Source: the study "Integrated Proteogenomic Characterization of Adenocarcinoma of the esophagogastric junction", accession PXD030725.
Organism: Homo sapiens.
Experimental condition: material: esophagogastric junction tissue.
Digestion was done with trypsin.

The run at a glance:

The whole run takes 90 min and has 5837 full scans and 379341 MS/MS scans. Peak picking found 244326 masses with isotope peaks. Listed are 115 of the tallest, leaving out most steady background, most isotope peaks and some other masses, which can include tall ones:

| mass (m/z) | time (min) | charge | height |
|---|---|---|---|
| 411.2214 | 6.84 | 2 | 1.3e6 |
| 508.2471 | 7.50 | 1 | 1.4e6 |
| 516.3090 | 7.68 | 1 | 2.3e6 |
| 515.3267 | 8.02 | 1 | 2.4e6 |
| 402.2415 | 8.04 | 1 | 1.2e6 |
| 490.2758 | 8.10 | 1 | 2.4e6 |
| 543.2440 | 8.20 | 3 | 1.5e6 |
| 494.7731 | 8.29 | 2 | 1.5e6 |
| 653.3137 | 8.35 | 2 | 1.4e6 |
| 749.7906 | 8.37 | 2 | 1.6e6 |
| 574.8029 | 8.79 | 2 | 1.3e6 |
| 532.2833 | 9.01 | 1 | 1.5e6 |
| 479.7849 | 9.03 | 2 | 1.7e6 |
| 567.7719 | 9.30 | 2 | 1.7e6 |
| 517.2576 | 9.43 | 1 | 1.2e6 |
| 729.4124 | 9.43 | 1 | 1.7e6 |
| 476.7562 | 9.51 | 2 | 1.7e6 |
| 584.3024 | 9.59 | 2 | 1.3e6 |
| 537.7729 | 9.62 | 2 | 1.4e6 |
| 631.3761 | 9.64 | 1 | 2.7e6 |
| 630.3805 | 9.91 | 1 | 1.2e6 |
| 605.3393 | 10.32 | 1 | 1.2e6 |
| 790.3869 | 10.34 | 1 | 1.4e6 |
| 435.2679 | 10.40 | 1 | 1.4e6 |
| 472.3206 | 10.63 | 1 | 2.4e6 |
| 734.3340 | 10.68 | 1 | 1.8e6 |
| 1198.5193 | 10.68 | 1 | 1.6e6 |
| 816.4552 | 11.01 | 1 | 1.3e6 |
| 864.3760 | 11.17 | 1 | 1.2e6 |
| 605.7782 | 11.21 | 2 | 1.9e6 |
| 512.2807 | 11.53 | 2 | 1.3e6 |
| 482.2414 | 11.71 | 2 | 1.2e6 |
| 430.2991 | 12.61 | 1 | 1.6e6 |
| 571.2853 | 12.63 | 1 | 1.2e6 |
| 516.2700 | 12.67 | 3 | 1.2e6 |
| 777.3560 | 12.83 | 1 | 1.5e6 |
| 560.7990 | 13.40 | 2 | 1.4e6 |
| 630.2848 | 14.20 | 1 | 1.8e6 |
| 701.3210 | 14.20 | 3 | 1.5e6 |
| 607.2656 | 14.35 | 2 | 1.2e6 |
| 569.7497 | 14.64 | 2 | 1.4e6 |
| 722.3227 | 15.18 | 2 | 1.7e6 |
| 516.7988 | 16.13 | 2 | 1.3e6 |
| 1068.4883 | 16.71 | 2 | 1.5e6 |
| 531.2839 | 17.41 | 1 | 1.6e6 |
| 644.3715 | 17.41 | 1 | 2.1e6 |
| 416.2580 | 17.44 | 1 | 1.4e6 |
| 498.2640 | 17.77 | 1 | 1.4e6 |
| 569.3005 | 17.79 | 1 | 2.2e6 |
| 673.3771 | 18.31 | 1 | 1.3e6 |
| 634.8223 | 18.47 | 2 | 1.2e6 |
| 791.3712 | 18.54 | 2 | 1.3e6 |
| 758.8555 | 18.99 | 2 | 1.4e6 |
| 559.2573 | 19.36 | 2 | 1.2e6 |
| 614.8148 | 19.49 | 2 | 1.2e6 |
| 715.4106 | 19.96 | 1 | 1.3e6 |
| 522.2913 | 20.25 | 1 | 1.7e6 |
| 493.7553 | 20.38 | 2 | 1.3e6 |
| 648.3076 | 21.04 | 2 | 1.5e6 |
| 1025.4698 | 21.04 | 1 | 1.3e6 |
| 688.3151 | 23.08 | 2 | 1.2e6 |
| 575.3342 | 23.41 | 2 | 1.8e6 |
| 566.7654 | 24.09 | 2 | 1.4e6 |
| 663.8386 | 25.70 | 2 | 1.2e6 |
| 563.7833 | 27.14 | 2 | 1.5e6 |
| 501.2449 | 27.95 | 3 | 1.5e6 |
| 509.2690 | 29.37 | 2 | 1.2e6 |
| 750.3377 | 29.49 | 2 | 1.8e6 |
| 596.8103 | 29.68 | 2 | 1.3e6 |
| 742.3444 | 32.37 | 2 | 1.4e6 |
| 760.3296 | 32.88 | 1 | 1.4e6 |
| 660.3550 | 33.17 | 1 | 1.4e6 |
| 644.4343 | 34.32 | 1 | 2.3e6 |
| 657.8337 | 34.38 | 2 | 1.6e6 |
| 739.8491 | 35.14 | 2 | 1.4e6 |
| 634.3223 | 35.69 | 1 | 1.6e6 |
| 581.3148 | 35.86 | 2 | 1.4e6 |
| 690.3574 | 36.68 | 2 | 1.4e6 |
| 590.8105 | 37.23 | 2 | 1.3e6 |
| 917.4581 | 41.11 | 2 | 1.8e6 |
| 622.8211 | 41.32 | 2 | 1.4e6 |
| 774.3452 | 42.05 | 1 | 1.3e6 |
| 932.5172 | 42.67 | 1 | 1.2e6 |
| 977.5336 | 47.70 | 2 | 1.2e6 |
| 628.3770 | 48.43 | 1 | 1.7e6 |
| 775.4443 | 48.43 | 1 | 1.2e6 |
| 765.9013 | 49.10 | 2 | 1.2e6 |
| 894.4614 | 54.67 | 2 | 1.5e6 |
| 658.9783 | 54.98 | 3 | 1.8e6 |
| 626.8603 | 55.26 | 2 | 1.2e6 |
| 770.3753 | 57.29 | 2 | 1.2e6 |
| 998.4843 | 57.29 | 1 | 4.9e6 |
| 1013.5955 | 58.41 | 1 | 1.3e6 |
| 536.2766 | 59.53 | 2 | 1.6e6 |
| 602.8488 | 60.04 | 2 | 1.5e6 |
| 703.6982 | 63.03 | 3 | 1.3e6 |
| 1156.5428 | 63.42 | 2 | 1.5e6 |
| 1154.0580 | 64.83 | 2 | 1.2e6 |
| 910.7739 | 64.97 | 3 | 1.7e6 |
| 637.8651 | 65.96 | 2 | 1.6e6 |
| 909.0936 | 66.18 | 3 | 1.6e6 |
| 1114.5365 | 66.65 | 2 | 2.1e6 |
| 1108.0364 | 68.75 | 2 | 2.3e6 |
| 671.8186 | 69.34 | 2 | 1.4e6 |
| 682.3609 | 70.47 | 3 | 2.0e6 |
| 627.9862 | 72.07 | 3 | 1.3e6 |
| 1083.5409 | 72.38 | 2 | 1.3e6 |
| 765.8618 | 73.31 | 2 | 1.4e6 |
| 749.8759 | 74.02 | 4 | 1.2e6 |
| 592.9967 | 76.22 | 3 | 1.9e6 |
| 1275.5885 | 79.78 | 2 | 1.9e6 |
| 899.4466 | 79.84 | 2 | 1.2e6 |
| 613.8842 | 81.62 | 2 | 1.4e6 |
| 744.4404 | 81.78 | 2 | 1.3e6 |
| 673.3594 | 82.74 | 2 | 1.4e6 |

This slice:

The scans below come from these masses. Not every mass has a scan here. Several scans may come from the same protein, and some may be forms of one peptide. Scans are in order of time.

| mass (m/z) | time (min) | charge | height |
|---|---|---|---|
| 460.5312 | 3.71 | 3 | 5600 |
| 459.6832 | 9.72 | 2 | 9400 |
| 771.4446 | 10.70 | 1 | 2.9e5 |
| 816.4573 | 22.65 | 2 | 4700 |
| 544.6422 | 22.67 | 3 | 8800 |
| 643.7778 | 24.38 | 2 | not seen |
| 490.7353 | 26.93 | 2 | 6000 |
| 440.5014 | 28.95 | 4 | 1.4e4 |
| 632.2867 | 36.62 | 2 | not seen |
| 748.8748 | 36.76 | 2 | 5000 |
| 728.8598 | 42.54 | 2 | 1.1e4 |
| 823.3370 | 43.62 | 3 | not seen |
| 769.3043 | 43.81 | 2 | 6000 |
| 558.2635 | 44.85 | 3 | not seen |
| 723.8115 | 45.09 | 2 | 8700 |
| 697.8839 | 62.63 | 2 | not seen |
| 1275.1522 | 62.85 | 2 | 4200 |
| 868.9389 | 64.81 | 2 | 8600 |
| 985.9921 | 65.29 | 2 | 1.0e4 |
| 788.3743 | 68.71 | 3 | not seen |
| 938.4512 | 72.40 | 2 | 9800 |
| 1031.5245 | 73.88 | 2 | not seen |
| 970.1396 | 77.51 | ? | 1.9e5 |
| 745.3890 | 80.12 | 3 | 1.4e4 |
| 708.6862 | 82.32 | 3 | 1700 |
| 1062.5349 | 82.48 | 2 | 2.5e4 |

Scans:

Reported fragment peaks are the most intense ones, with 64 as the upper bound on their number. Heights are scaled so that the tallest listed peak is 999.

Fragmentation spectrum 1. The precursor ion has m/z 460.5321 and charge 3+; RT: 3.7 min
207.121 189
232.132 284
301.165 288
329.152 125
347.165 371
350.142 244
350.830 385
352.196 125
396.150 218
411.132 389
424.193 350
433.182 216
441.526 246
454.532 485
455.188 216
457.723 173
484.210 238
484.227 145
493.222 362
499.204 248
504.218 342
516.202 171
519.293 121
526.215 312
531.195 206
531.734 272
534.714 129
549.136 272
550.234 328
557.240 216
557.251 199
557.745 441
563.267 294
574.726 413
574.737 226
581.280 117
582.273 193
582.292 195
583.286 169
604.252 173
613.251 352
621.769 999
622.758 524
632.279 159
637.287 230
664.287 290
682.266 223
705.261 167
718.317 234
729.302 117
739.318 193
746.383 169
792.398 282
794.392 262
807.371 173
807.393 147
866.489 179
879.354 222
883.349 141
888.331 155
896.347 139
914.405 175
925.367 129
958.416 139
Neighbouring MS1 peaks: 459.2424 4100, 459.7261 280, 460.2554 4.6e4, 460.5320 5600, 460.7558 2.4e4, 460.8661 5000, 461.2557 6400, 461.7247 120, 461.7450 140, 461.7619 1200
Candidate sequences:
#1 HEEC(+57.02)SRPHN(+0.98)GR: high
Assignments: 347.165: y3, 484.227: y4, 581.280: y5, 557.251: y9^2, 621.769: y10^2, 396.150: b3, 574.726: b9^2, 807.393: y7-NH3, 484.210: y8-NH3^2, 613.251: y10-NH3^2, 879.354: b7-NH3, 454.532: precursor-H2O^3

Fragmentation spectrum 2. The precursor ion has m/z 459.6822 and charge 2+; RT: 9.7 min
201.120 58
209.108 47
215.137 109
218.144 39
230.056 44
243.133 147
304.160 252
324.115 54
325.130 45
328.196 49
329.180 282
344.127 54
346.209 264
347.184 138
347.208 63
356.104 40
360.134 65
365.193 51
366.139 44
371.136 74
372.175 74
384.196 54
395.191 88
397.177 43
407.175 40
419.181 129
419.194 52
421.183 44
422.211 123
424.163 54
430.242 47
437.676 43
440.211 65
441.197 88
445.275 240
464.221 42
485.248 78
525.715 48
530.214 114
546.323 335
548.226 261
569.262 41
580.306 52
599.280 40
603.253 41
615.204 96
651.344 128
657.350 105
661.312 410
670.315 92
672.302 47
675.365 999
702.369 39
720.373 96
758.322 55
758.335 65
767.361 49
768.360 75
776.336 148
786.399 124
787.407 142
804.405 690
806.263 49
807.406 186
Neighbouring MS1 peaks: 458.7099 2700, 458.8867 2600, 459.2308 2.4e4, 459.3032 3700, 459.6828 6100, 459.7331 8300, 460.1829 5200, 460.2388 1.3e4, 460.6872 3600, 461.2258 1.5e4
Candidate sequences:
#1 C(+57.02)D(-18.01)LEDER: fairly high
Assignments: 304.160: y2, 548.226: y4, 661.312: y5, 758.322: y6, 371.136: b3, 615.204: b5, 530.214: y4-H2O, 230.056: a2

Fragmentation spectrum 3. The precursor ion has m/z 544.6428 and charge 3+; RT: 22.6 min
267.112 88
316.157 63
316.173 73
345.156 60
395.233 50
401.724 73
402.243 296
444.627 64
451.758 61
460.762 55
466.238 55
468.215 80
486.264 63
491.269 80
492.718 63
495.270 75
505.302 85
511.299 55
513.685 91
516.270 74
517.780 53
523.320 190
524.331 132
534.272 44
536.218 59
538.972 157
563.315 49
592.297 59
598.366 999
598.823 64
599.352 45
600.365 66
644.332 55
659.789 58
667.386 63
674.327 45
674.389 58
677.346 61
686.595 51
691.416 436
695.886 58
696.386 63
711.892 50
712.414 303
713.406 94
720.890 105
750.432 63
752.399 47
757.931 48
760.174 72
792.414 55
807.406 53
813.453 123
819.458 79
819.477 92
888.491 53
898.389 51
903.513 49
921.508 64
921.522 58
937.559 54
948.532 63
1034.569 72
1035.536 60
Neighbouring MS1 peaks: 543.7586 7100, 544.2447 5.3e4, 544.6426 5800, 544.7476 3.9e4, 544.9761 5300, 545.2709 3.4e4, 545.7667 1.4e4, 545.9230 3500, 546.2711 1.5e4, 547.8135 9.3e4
Candidate sequences:
#1 KPPLSPAQTNPVVQR: high
Assignments: 402.243: y3, 598.366: y5, 712.414: y6, 813.453: y7, 598.823: y11^2, 523.320: b5, 691.416: b7, 819.477: b8, 460.762: b9^2, 1034.569: b10, 517.780: b10^2, 674.389: b7-NH3, 401.724: b8-NH3^2, 451.758: b9-H2O^2, 720.890: b14-NH3^2, 538.972: precursor-NH3^3, 563.315: int(PPLSPA)

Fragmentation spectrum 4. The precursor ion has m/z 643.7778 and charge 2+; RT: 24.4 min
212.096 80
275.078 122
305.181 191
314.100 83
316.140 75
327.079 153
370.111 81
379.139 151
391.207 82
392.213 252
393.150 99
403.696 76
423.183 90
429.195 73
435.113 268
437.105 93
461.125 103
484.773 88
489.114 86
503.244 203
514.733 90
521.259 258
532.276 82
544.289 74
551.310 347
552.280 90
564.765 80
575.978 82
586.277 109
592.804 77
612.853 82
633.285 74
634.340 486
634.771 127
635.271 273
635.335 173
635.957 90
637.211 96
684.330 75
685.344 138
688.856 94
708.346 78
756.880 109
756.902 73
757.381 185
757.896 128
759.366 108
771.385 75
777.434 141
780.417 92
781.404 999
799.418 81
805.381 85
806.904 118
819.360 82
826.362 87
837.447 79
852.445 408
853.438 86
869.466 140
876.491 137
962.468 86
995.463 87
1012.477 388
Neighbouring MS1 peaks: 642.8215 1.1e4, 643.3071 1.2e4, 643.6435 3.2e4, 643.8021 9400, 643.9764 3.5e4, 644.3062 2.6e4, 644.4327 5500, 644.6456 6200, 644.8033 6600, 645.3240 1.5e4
Candidate sequences:
#1 C(+57.02)NC(+57.02)AFLESSAK: high
Assignments: 305.181: y3, 392.213: y4, 521.259: y5, 634.340: y6, 781.404: y7, 391.207: y7^2, 852.445: y8, 1012.477: y9, 275.078: b2, 435.113: b3, 503.244: y5-H2O, 634.771: precursor-H2O^2, 635.271: precursor-NH3^2

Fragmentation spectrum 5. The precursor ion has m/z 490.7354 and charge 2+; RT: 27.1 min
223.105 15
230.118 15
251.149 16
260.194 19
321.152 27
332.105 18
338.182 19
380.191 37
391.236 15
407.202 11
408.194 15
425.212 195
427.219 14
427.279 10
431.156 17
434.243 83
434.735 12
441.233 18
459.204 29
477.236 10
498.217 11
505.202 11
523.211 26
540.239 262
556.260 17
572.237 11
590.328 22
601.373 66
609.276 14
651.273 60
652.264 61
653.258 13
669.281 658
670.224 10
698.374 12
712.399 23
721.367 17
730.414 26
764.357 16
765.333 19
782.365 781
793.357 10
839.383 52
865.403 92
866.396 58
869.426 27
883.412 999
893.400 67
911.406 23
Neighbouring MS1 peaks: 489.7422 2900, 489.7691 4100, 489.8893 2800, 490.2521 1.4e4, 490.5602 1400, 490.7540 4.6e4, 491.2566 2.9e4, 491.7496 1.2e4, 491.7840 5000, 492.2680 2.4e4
Candidate sequences:
#1 PTIEDSYR: high
Assignments: 338.182: y2, 425.212: y3, 540.239: y4, 669.281: y5, 782.365: y6, 883.412: y7, 441.233: b4, 556.260: b5, 321.152: y2-NH3, 407.202: y3-H2O, 523.211: y4-NH3, 651.273: y5-H2O, 764.357: y6-H2O, 765.333: y6-NH3, 865.403: y7-H2O, 332.105: int(EDS), 459.204: int(TIED)

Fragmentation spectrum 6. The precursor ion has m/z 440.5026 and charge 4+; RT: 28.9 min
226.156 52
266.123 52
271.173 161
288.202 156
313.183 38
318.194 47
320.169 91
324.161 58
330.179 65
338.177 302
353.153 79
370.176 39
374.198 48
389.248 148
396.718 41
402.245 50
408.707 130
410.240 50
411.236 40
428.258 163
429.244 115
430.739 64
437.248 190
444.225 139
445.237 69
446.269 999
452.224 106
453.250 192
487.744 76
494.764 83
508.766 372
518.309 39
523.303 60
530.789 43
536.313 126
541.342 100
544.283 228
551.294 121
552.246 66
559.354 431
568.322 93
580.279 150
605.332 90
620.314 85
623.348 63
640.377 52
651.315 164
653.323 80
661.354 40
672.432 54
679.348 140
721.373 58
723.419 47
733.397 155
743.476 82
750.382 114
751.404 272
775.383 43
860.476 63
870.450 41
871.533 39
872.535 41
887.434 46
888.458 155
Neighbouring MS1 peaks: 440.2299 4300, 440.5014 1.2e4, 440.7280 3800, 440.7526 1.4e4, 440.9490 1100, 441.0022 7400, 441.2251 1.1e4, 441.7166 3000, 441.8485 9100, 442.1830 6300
Candidate sequences:
#1 AATALLWLSC(+57.02)SIALLR: very low
#2 VKPPKESALC(+57.02)LFTLR: very low
More than one sequence is compatible with the scan.
Assignments (best match): 288.202: y2, 672.432: y6, 428.258: b5, 541.342: b6, 271.173: y2-NH3, 410.240: b5-H2O

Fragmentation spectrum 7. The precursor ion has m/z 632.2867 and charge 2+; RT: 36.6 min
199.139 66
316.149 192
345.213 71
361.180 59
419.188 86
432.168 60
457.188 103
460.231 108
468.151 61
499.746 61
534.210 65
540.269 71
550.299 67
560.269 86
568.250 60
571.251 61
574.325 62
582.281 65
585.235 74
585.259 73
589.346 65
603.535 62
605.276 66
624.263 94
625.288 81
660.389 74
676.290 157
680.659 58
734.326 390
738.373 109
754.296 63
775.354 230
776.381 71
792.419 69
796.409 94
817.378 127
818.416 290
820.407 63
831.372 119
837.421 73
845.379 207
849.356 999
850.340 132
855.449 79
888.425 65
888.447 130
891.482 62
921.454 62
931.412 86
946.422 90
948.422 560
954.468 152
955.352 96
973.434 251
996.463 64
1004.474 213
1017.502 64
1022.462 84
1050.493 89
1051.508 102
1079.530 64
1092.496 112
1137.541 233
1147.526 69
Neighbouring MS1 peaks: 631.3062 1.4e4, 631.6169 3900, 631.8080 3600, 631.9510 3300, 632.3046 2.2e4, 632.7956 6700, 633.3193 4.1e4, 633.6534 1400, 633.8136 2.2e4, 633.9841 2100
Candidate sequences:
#1 SDIVDSLDEDR: high
Assignments: 419.188: y3, 534.210: y4, 734.326: y6, 849.356: y7, 948.422: y8, 316.149: b3, 845.379: b8, 931.412: y8-NH3

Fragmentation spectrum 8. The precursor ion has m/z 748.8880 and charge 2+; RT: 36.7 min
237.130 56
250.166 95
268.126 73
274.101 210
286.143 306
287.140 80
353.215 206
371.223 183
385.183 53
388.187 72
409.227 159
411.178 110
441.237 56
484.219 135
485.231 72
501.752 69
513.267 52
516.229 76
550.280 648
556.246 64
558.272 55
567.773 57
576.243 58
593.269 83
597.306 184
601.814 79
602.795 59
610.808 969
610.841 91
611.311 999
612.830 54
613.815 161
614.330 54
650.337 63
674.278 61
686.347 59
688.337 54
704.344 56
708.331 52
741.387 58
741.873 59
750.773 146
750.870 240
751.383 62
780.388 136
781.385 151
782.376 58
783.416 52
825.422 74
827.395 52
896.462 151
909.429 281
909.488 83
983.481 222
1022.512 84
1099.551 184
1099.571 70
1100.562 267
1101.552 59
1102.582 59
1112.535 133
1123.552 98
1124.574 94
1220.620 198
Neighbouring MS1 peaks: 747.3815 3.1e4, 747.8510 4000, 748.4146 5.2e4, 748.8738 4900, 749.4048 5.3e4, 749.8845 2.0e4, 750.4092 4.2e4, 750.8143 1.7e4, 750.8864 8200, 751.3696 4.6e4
Candidate sequences:
#1 YLPTLEFSHPHR: high
Assignments: 409.227: y3, 780.388: y6, 909.429: y7, 1022.512: y8, 1123.552: y9, 1220.620: y10, 610.808: y10^2, 611.311: y10^2 isotope

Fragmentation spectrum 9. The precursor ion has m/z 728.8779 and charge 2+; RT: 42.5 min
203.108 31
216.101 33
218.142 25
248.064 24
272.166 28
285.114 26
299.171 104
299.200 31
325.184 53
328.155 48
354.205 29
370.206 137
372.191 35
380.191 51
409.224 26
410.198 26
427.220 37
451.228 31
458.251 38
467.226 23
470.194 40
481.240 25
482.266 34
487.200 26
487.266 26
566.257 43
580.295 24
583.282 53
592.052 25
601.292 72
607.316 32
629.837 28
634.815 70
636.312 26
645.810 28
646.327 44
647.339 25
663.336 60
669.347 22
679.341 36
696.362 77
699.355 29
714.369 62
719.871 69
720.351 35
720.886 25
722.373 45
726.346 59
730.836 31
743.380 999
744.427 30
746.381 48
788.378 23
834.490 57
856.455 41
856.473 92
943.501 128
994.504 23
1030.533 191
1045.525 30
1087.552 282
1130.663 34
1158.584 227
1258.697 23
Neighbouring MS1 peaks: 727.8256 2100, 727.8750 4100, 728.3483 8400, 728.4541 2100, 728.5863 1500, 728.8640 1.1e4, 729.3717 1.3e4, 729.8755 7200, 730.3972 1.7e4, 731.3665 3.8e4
Candidate sequences:
#1 LGQAGSSIPSTWPR: high
Assignments: 458.251: y3, 646.327: y5, 743.380: y6, 856.473: y7, 943.501: y8, 1030.533: y9, 1087.552: y10, 1158.584: y11, 299.171: b3, 370.206: b4, 601.292: b7, 714.369: b8, 726.346: y6-NH3, 634.815: y12-H2O^2, 663.336: y13-H2O^2, 409.224: b5-H2O, 410.198: b5-NH3, 583.282: b7-H2O, 696.362: b8-H2O, 719.871: precursor-H2O^2

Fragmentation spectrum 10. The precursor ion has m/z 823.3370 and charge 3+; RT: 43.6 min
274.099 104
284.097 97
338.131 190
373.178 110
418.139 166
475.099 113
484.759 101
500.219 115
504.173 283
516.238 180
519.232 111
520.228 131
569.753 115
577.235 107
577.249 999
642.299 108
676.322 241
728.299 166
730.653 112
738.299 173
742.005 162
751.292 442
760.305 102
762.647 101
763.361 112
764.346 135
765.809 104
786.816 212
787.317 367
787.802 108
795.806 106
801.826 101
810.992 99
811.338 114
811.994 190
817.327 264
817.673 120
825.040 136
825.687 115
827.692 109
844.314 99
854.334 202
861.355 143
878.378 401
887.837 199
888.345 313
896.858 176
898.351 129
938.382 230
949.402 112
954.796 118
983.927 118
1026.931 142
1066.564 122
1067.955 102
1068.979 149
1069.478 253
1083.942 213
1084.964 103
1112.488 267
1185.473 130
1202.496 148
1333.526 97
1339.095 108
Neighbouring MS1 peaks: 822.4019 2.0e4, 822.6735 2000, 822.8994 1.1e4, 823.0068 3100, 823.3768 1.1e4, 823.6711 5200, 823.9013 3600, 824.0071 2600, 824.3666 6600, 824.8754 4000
Candidate sequences:
#1 DWDSPYSHDLDTSADSVGNAC(+57.02)R: fairly high
Assignments: 520.228: y4, 577.249: y5, 676.322: y6, 763.361: y7, 878.378: y8, 949.402: y9, 1083.942: y20^2, 504.173: b4, 760.305: b13^2, 795.806: b14^2, 896.858: b16^2, 373.178: y7-H2O^2, 861.355: y8-NH3, 284.097: b2-H2O, 751.292: b13-H2O^2, 786.816: b14-H2O^2, 844.314: b15-H2O^2, 887.837: b16-H2O^2, 817.327: precursor-H2O^3, 817.673: precursor-NH3^3, 787.317: b14-H2O^2 isotope, 888.345: b16-H2O^2 isotope

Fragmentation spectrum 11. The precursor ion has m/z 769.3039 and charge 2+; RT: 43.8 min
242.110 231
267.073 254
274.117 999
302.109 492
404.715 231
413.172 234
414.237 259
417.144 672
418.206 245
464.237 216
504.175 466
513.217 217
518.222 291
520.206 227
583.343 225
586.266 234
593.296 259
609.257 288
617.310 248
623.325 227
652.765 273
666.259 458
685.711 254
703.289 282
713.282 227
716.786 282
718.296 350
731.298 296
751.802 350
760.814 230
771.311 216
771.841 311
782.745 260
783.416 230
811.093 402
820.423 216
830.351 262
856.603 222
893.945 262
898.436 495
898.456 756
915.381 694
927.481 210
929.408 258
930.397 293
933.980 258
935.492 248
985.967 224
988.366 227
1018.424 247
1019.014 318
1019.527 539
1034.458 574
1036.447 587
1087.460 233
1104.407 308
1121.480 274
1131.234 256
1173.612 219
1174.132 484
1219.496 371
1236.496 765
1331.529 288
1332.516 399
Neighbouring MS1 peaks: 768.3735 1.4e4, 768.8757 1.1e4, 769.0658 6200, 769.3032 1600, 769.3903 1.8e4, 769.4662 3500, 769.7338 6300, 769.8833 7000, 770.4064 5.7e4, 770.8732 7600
Candidate sequences:
#1 DWDSPYSHDLDTS: high
Assignments: 1034.458: y9, 1121.480: y10, 1236.496: y11, 302.109: b2, 417.144: b3, 504.175: b4, 988.366: b8, 1331.529: b11, 666.259: b11^2, 716.786: b12^2, 274.117: a2

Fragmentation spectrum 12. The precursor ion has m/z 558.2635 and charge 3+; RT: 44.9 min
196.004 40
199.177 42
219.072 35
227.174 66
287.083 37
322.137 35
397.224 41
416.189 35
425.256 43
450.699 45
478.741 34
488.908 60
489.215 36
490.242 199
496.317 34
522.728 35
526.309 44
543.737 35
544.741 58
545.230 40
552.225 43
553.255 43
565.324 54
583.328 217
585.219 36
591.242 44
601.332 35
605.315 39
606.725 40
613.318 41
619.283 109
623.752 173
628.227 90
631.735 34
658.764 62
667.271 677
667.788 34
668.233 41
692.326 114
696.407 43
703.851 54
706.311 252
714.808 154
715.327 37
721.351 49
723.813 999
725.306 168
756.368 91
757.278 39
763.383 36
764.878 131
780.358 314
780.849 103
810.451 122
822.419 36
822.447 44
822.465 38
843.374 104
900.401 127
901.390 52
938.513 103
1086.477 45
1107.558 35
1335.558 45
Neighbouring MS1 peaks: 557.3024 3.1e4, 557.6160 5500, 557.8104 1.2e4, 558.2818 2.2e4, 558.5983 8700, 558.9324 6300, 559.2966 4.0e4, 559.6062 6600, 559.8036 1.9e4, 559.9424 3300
Candidate sequences:
#1 LLISC(+57.02)WGHSEPSMR: high
Assignments: 490.242: y4, 619.283: y5, 706.311: y6, 843.374: y7, 900.401: y8, 450.699: y8^2, 1086.477: y9, 543.737: y9^2, 623.752: y10^2, 667.271: y11^2, 723.813: y12^2, 780.358: y13^2, 227.174: b2, 658.764: y11-NH3^2, 714.808: y12-H2O^2, 199.177: a2

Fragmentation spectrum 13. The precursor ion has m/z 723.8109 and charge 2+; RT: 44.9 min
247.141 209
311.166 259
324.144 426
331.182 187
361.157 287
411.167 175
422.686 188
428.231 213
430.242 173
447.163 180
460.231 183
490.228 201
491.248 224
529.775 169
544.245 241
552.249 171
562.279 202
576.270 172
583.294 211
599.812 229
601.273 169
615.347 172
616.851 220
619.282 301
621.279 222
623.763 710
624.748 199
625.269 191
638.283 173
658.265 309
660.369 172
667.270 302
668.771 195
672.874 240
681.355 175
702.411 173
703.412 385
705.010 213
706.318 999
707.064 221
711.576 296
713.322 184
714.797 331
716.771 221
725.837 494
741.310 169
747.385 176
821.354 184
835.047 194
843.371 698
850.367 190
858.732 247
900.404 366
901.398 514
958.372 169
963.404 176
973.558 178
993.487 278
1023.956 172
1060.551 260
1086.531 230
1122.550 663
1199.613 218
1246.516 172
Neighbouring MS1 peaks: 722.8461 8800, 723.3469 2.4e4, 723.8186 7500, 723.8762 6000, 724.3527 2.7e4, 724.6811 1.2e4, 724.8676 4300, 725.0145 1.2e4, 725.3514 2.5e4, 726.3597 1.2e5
Relative to scan 12, this peptide measures about 226.16 Da lighter. Shared peaks include scan 12's y5, y6, y7, y8, y10^2 and y11^2.
Candidate sequences:
#1 ISC(+57.02)WGHSEPSMR: high
Assignments: 619.282: y5, 706.318: y6, 843.371: y7, 900.404: y8, 1246.516: y10, 623.763: y10^2, 667.270: y11^2, 361.157: b3, 741.310: b6, 601.273: y5-H2O, 658.265: y11-H2O^2, 713.322: a6, 714.797: precursor-H2O^2

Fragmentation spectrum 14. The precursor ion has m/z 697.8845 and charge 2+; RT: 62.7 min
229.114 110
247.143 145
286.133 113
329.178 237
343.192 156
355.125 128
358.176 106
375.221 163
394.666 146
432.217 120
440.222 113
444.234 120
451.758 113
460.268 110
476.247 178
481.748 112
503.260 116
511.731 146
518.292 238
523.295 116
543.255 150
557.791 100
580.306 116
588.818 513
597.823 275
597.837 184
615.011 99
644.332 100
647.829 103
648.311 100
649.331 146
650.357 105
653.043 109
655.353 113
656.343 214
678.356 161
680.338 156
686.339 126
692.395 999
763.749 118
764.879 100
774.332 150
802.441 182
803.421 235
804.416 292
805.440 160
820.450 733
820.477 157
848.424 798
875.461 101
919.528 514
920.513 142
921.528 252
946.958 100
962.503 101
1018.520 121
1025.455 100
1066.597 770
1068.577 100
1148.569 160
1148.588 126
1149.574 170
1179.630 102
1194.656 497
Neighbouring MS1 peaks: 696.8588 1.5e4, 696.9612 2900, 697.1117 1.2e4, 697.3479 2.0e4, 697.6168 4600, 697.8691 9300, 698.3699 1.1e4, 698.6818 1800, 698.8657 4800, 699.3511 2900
Candidate sequences:
#1 TVQFVQGIFVEK: high
Assignments: 375.221: y3, 692.395: y6, 820.450: y7, 919.528: y8, 460.268: y8^2, 1066.597: y9, 1194.656: y10, 597.823: y10^2, 329.178: b3, 476.247: b4, 802.441: y7-H2O, 803.421: y7-NH3, 451.758: y8-NH3^2, 588.818: y10-H2O^2, 686.339: b6-NH3, 247.143: int(FV), 503.260: int(QFVQ)

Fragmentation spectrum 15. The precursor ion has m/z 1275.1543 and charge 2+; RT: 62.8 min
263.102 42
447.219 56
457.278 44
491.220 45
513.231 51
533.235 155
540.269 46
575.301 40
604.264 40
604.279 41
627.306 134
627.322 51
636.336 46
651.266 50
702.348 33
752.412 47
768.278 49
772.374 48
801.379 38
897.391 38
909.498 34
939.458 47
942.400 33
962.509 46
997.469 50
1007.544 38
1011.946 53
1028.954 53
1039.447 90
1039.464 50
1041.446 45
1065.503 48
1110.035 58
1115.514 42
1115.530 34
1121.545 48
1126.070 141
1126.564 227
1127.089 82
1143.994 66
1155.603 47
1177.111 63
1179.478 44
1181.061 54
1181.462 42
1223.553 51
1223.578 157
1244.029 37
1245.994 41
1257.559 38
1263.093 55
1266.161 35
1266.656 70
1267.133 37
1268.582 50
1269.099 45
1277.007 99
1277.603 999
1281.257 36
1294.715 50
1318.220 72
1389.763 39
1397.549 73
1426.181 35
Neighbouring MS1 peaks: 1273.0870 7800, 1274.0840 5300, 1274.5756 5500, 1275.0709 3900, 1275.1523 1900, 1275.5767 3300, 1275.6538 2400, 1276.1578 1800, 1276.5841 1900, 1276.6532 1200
Candidate sequences:
#1 AQVPGSSPGLLSLSLNQQPAAPEC(+57.02)K: fairly high
Assignments: 533.235: y4, 604.279: y5, 772.374: y7, 1126.070: y22^2, 540.269: b6, 627.306: b7, 1007.544: b11, 1294.715: b14, 1389.763: b15-H2O, 1266.161: precursor-H2O^2, 1266.656: precursor-NH3^2, 1126.564: y22^2 isotope

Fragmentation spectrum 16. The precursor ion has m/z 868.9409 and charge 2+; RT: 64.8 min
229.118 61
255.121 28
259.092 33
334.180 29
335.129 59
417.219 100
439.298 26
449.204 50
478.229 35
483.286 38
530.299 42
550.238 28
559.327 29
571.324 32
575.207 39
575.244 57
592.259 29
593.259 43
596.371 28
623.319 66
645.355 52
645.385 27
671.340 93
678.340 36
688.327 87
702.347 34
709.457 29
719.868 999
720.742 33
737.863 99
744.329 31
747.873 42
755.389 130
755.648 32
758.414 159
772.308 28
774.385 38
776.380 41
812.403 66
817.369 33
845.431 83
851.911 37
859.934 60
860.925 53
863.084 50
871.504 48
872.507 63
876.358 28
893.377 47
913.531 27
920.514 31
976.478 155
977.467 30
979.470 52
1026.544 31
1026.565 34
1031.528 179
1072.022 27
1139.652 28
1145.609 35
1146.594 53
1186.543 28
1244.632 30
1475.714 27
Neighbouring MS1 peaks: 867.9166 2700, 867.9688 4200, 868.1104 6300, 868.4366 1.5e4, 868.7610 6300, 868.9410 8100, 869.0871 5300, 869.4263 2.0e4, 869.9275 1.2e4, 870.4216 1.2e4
Candidate sequences:
#1 VYADGSIC(+57.02)LDILQNR: high
Assignments: 417.219: y3, 530.299: y4, 758.414: y6, 871.504: y7, 1031.528: y8, 702.347: y12^2, 737.863: y13^2, 334.180: b3, 449.204: b4, 593.259: b6, 979.470: b9, 575.244: b6-H2O, 688.327: b7-H2O, 859.934: precursor-H2O^2

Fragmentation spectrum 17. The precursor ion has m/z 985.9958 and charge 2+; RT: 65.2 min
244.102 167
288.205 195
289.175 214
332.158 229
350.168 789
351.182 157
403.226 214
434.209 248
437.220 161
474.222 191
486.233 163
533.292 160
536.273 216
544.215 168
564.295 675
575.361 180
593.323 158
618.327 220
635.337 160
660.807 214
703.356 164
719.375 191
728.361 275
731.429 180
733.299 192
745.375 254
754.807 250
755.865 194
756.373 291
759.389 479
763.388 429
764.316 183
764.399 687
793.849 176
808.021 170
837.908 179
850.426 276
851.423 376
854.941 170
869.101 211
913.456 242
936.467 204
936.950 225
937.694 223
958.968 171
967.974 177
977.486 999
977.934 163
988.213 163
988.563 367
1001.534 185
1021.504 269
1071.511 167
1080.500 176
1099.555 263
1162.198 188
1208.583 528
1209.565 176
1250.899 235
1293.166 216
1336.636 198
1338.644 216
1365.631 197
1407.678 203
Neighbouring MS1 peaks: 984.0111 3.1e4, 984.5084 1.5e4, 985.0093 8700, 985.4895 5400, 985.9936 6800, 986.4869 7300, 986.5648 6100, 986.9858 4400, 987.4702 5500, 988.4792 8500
Candidate sequences:
#1 VYSITAQSTFNDLQDLR: high
Assignments: 288.205: y2, 403.226: y3, 759.389: y6, 1208.583: y10, 1336.636: y11, 1407.678: y12, 854.941: y15^2, 936.467: y16^2, 350.168: b3, 564.295: b5, 635.337: b6, 763.388: b7, 850.426: b8, 332.158: b3-H2O, 745.375: b7-H2O, 977.486: precursor-NH3^2

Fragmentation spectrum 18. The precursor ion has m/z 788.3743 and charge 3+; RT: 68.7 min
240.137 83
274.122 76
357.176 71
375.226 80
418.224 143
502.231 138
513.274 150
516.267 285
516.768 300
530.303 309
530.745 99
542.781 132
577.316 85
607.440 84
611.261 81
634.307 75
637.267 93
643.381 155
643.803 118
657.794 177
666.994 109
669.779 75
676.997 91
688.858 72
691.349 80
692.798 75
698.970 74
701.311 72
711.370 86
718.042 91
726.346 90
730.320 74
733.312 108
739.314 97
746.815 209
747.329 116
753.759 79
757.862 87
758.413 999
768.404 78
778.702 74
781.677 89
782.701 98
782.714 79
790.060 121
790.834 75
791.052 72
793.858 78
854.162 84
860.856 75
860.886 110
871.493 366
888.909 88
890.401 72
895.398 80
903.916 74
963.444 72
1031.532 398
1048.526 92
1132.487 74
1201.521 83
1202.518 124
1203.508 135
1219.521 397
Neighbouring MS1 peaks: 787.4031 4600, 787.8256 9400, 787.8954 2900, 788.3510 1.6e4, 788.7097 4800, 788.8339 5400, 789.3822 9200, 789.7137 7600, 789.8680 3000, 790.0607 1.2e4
Relative to scan 16, this peptide measures about 626.23 Da heavier. Shared peaks include scan 16's y4, y6, y7 and y8.
Candidate sequences:
#1 MFHPNVYADGSIC(+57.02)LDILQNR: fairly high
Assignments: 530.303: y4, 643.381: y5, 758.413: y6, 871.493: y7, 1031.532: y8, 516.267: y8^2, 726.346: b6, 1132.487: b10, 1219.521: b11, 746.815: b13^2, 860.886: b15^2, 513.274: y4-NH3, 1201.521: b11-H2O, 657.794: b12-H2O^2, 782.701: precursor-NH3^3, 274.122: int(IC(+57.02)), 502.231: int(IC(+57.02)LD), 516.768: y8^2 isotope, 1202.518: b11-H2O isotope

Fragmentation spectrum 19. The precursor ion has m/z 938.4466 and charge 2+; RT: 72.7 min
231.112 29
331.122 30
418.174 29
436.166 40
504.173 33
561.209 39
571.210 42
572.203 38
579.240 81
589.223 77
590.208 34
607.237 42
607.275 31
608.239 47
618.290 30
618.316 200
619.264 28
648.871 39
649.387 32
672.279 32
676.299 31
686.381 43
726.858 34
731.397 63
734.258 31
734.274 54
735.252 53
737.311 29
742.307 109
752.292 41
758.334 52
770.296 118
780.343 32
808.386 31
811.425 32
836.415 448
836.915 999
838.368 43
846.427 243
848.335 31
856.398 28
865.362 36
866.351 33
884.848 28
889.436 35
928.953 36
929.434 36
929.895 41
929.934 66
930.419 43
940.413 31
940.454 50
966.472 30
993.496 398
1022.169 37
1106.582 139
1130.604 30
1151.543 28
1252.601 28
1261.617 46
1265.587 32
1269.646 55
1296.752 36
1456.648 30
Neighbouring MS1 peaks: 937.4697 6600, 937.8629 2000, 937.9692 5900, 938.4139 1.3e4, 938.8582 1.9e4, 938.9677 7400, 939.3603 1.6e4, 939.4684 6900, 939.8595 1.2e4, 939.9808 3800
Candidate sequences:
#1 EFENSYIFDINTIDR: fairly high
Assignments: 618.316: y5, 731.397: y6, 846.427: y7, 993.496: y8, 1106.582: y9, 1269.646: y10, 607.237: b5, 770.296: b6, 1252.601: y10-NH3, 726.858: y12-H2O^2, 589.223: b5-H2O, 590.208: b5-NH3, 752.292: b6-H2O, 865.362: b7-H2O, 866.351: b7-NH3, 579.240: a5, 929.434: precursor-H2O^2, 929.934: precursor-NH3^2, 331.122: int(ENS)

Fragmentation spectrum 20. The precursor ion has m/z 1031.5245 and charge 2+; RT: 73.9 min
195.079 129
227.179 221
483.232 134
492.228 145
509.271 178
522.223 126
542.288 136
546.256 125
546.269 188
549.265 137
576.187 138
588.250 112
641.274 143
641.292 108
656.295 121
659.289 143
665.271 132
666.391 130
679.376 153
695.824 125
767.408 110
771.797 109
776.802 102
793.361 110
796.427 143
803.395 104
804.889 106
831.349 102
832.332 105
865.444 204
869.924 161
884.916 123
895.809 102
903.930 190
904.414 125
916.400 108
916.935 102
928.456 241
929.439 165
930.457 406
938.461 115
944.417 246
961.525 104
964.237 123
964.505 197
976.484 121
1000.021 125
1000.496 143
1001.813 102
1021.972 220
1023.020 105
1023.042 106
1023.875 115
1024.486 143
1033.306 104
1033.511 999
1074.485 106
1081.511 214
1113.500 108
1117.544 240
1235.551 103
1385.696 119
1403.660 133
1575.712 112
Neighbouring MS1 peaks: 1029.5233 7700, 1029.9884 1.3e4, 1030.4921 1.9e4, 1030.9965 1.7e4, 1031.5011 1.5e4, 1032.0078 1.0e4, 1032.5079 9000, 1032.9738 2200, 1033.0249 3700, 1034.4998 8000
Candidate sequences:
#1 IIDLNLC(+57.02)QQVDAGLTFNK: medium
Assignments: 509.271: y4, 679.376: y6, 865.444: y8, 964.505: y9, 227.179: b2, 1023.020: precursor-NH3^2

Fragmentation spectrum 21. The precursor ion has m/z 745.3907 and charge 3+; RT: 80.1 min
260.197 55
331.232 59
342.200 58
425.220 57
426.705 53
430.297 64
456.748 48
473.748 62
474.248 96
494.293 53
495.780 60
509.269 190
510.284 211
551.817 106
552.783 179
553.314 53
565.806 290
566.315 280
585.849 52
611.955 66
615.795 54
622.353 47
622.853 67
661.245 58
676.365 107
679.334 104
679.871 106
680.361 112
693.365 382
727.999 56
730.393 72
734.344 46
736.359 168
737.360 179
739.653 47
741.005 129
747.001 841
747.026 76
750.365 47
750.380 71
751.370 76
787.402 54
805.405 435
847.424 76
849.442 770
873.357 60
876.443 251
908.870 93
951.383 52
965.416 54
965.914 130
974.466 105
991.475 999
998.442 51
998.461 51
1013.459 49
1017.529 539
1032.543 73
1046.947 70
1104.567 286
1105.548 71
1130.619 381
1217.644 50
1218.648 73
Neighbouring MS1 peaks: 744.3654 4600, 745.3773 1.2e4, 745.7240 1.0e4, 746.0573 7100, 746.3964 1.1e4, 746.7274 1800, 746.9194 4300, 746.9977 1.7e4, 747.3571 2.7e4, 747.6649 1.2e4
Candidate sequences:
#1 VAEEHLGIPALLDAEDMVALK: high
Assignments: 260.197: y2, 331.232: y3, 430.297: y4, 676.365: y6, 805.405: y7, 876.443: y8, 991.475: y9, 1104.567: y10, 552.783: y10^2, 1217.644: y11, 693.365: y13^2, 1032.543: y19^2, 679.334: b6, 736.359: b7, 849.442: b8, 425.220: b8^2, 473.748: b9^2, 1017.529: b10, 509.269: b10^2, 1130.619: b11, 565.806: b11^2, 622.353: b12^2, 679.871: b13^2, 787.402: y7-H2O, 974.466: y9-NH3, 342.200: int(LLD), 622.853: b12^2 isotope, 1218.648: y11 isotope

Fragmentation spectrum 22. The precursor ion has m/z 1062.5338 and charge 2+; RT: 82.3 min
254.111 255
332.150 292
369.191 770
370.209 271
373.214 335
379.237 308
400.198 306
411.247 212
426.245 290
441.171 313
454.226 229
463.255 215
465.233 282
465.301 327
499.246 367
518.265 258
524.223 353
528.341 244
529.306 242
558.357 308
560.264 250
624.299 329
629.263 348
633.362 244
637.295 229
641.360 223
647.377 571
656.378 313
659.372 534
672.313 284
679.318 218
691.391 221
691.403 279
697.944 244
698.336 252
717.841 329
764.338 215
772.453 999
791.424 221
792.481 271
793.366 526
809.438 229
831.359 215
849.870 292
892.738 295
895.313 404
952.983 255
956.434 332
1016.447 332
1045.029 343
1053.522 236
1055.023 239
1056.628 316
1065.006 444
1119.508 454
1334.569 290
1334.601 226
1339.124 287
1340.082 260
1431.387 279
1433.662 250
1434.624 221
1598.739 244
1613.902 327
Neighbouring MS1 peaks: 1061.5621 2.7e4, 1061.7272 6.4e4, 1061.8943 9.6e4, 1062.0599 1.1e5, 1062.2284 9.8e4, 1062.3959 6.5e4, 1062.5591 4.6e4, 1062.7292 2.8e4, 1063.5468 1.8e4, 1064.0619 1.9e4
Candidate sequences:
#1 LSILTYVSQYYNYFHGR: fairly high
Assignments: 679.318: y5, 793.366: y6, 956.434: y7, 1119.508: y8, 560.264: y8^2, 1334.601: y10, 1433.662: y11, 528.341: b5, 691.403: b6, 499.246: y4-NH3, 772.453: b7-H2O, 1053.522: precursor-H2O^2

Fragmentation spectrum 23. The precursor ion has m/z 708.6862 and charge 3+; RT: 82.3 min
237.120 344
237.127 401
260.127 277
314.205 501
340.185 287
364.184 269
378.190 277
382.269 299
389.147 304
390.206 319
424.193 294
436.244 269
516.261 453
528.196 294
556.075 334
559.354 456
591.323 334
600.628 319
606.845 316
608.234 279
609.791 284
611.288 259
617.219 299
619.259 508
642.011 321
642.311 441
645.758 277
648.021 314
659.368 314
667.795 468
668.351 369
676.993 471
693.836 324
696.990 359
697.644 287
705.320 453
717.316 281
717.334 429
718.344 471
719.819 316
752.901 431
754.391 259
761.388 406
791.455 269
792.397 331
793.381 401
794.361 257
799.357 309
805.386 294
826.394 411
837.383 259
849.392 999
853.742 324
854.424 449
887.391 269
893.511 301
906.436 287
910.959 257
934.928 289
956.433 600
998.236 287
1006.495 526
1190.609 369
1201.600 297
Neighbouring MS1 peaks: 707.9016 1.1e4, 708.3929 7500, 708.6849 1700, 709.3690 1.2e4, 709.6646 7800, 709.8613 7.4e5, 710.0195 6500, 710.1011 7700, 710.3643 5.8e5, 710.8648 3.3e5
Candidate sequences:
#1 LSILTYVSQYYNYFHGR: fairly high
Assignments: 516.261: y4, 793.381: y6, 956.433: y7, 667.795: y10^2, 717.334: y11^2, 849.392: y13^2, 314.205: b3

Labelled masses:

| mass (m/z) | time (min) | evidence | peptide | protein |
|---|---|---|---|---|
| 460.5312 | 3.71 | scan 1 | HEEC(+57.02)SRPHN(+0.98)GR | THOC6 |
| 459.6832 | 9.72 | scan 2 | C(+57.02)D(-18.01)LEDER | RAP1A (or a close relative) |
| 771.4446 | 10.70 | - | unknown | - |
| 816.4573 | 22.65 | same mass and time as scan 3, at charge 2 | KPPLSPAQTNPVVQR | MICALL2 |
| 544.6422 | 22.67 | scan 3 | KPPLSPAQTNPVVQR | MICALL2 |
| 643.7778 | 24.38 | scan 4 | C(+57.02)NC(+57.02)AFLESSAK | RAP1A |
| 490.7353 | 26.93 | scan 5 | PTIEDSYR | RAP1A (or a close relative) |
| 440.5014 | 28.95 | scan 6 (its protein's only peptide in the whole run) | AATALLWLSC(+57.02)SIALLR (only a guess) | GNAS, if the peptide is right (rests on one peptide) |
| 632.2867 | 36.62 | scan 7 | SDIVDSLDEDR | MICALL2 |
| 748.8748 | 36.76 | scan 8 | YLPTLEFSHPHR | PLD3 |
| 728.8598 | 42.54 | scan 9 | LGQAGSSIPSTWPR | PLD3 |
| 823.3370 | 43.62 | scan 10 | DWDSPYSHDLDTSADSVGNAC(+57.02)R | PLD3 |
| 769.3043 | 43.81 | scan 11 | DWDSPYSHDLDTS | PLD3 |
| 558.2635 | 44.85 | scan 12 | LLISC(+57.02)WGHSEPSMR | PLD3 |
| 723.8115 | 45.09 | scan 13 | ISC(+57.02)WGHSEPSMR | PLD3 |
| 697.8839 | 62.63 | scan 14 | TVQFVQGIFVEK | RAP1A (or a close relative) |
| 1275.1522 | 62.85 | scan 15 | AQVPGSSPGLLSLSLNQQPAAPEC(+57.02)K | THOC6 |
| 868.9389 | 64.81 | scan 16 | VYADGSIC(+57.02)LDILQNR | UBE2A (or a close relative) |
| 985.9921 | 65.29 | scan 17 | VYSITAQSTFNDLQDLR | RAP1A (or a close relative) |
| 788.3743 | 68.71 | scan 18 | MFHPNVYADGSIC(+57.02)LDILQNR | UBE2A (or a close relative) |
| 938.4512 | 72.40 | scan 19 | EFENSYIFDINTIDR | GAB1 |
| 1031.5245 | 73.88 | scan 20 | IIDLNLC(+57.02)QQVDAGLTFNK (uncertain) | GAB1, if the peptide is right |
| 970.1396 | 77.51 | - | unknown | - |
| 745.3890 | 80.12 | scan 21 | VAEEHLGIPALLDAEDMVALK | MICALL2 |
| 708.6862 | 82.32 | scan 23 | LSILTYVSQYYNYFHGR | MICALL2 |
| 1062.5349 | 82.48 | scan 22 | LSILTYVSQYYNYFHGR | MICALL2 |

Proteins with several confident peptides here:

- Scans 1 and 15: 2 peptides of THO complex subunit 6 (THOC6, Q86W42). These scans cover residues 211-221 and 291-315 of its 341 residues.
- Scans 2, 4, 5, 14 and 17: 5 peptides of Ras-related protein Rap-1A (RAP1A, P62834). These scans cover residues 20-31, 34-41, 81-97, 118-124 and 139-149 of its 184 residues. 4 of the peptides could also come from a close relative.
- Scans 3, 7, 21, 22 and 23: 4 peptides of MICAL-like protein 2 (MICALL2, Q8IY33). These scans cover residues 68-88, 93-109, 149-163 and 852-862 of its 904 residues.
- Scans 8, 9, 10, 11, 12 and 13: 6 peptides of 5'-3' exonuclease PLD3 (PLD3, Q8IV08). These scans cover residues 254-267, 329-340, 362-375 and 467-488 of its 490 residues.
- Scans 16 and 18: 2 peptides of Ubiquitin-conjugating enzyme E2 A (UBE2A, P49459). These scans cover residues 76-95 of its 152 residues. Each could also come from a close relative.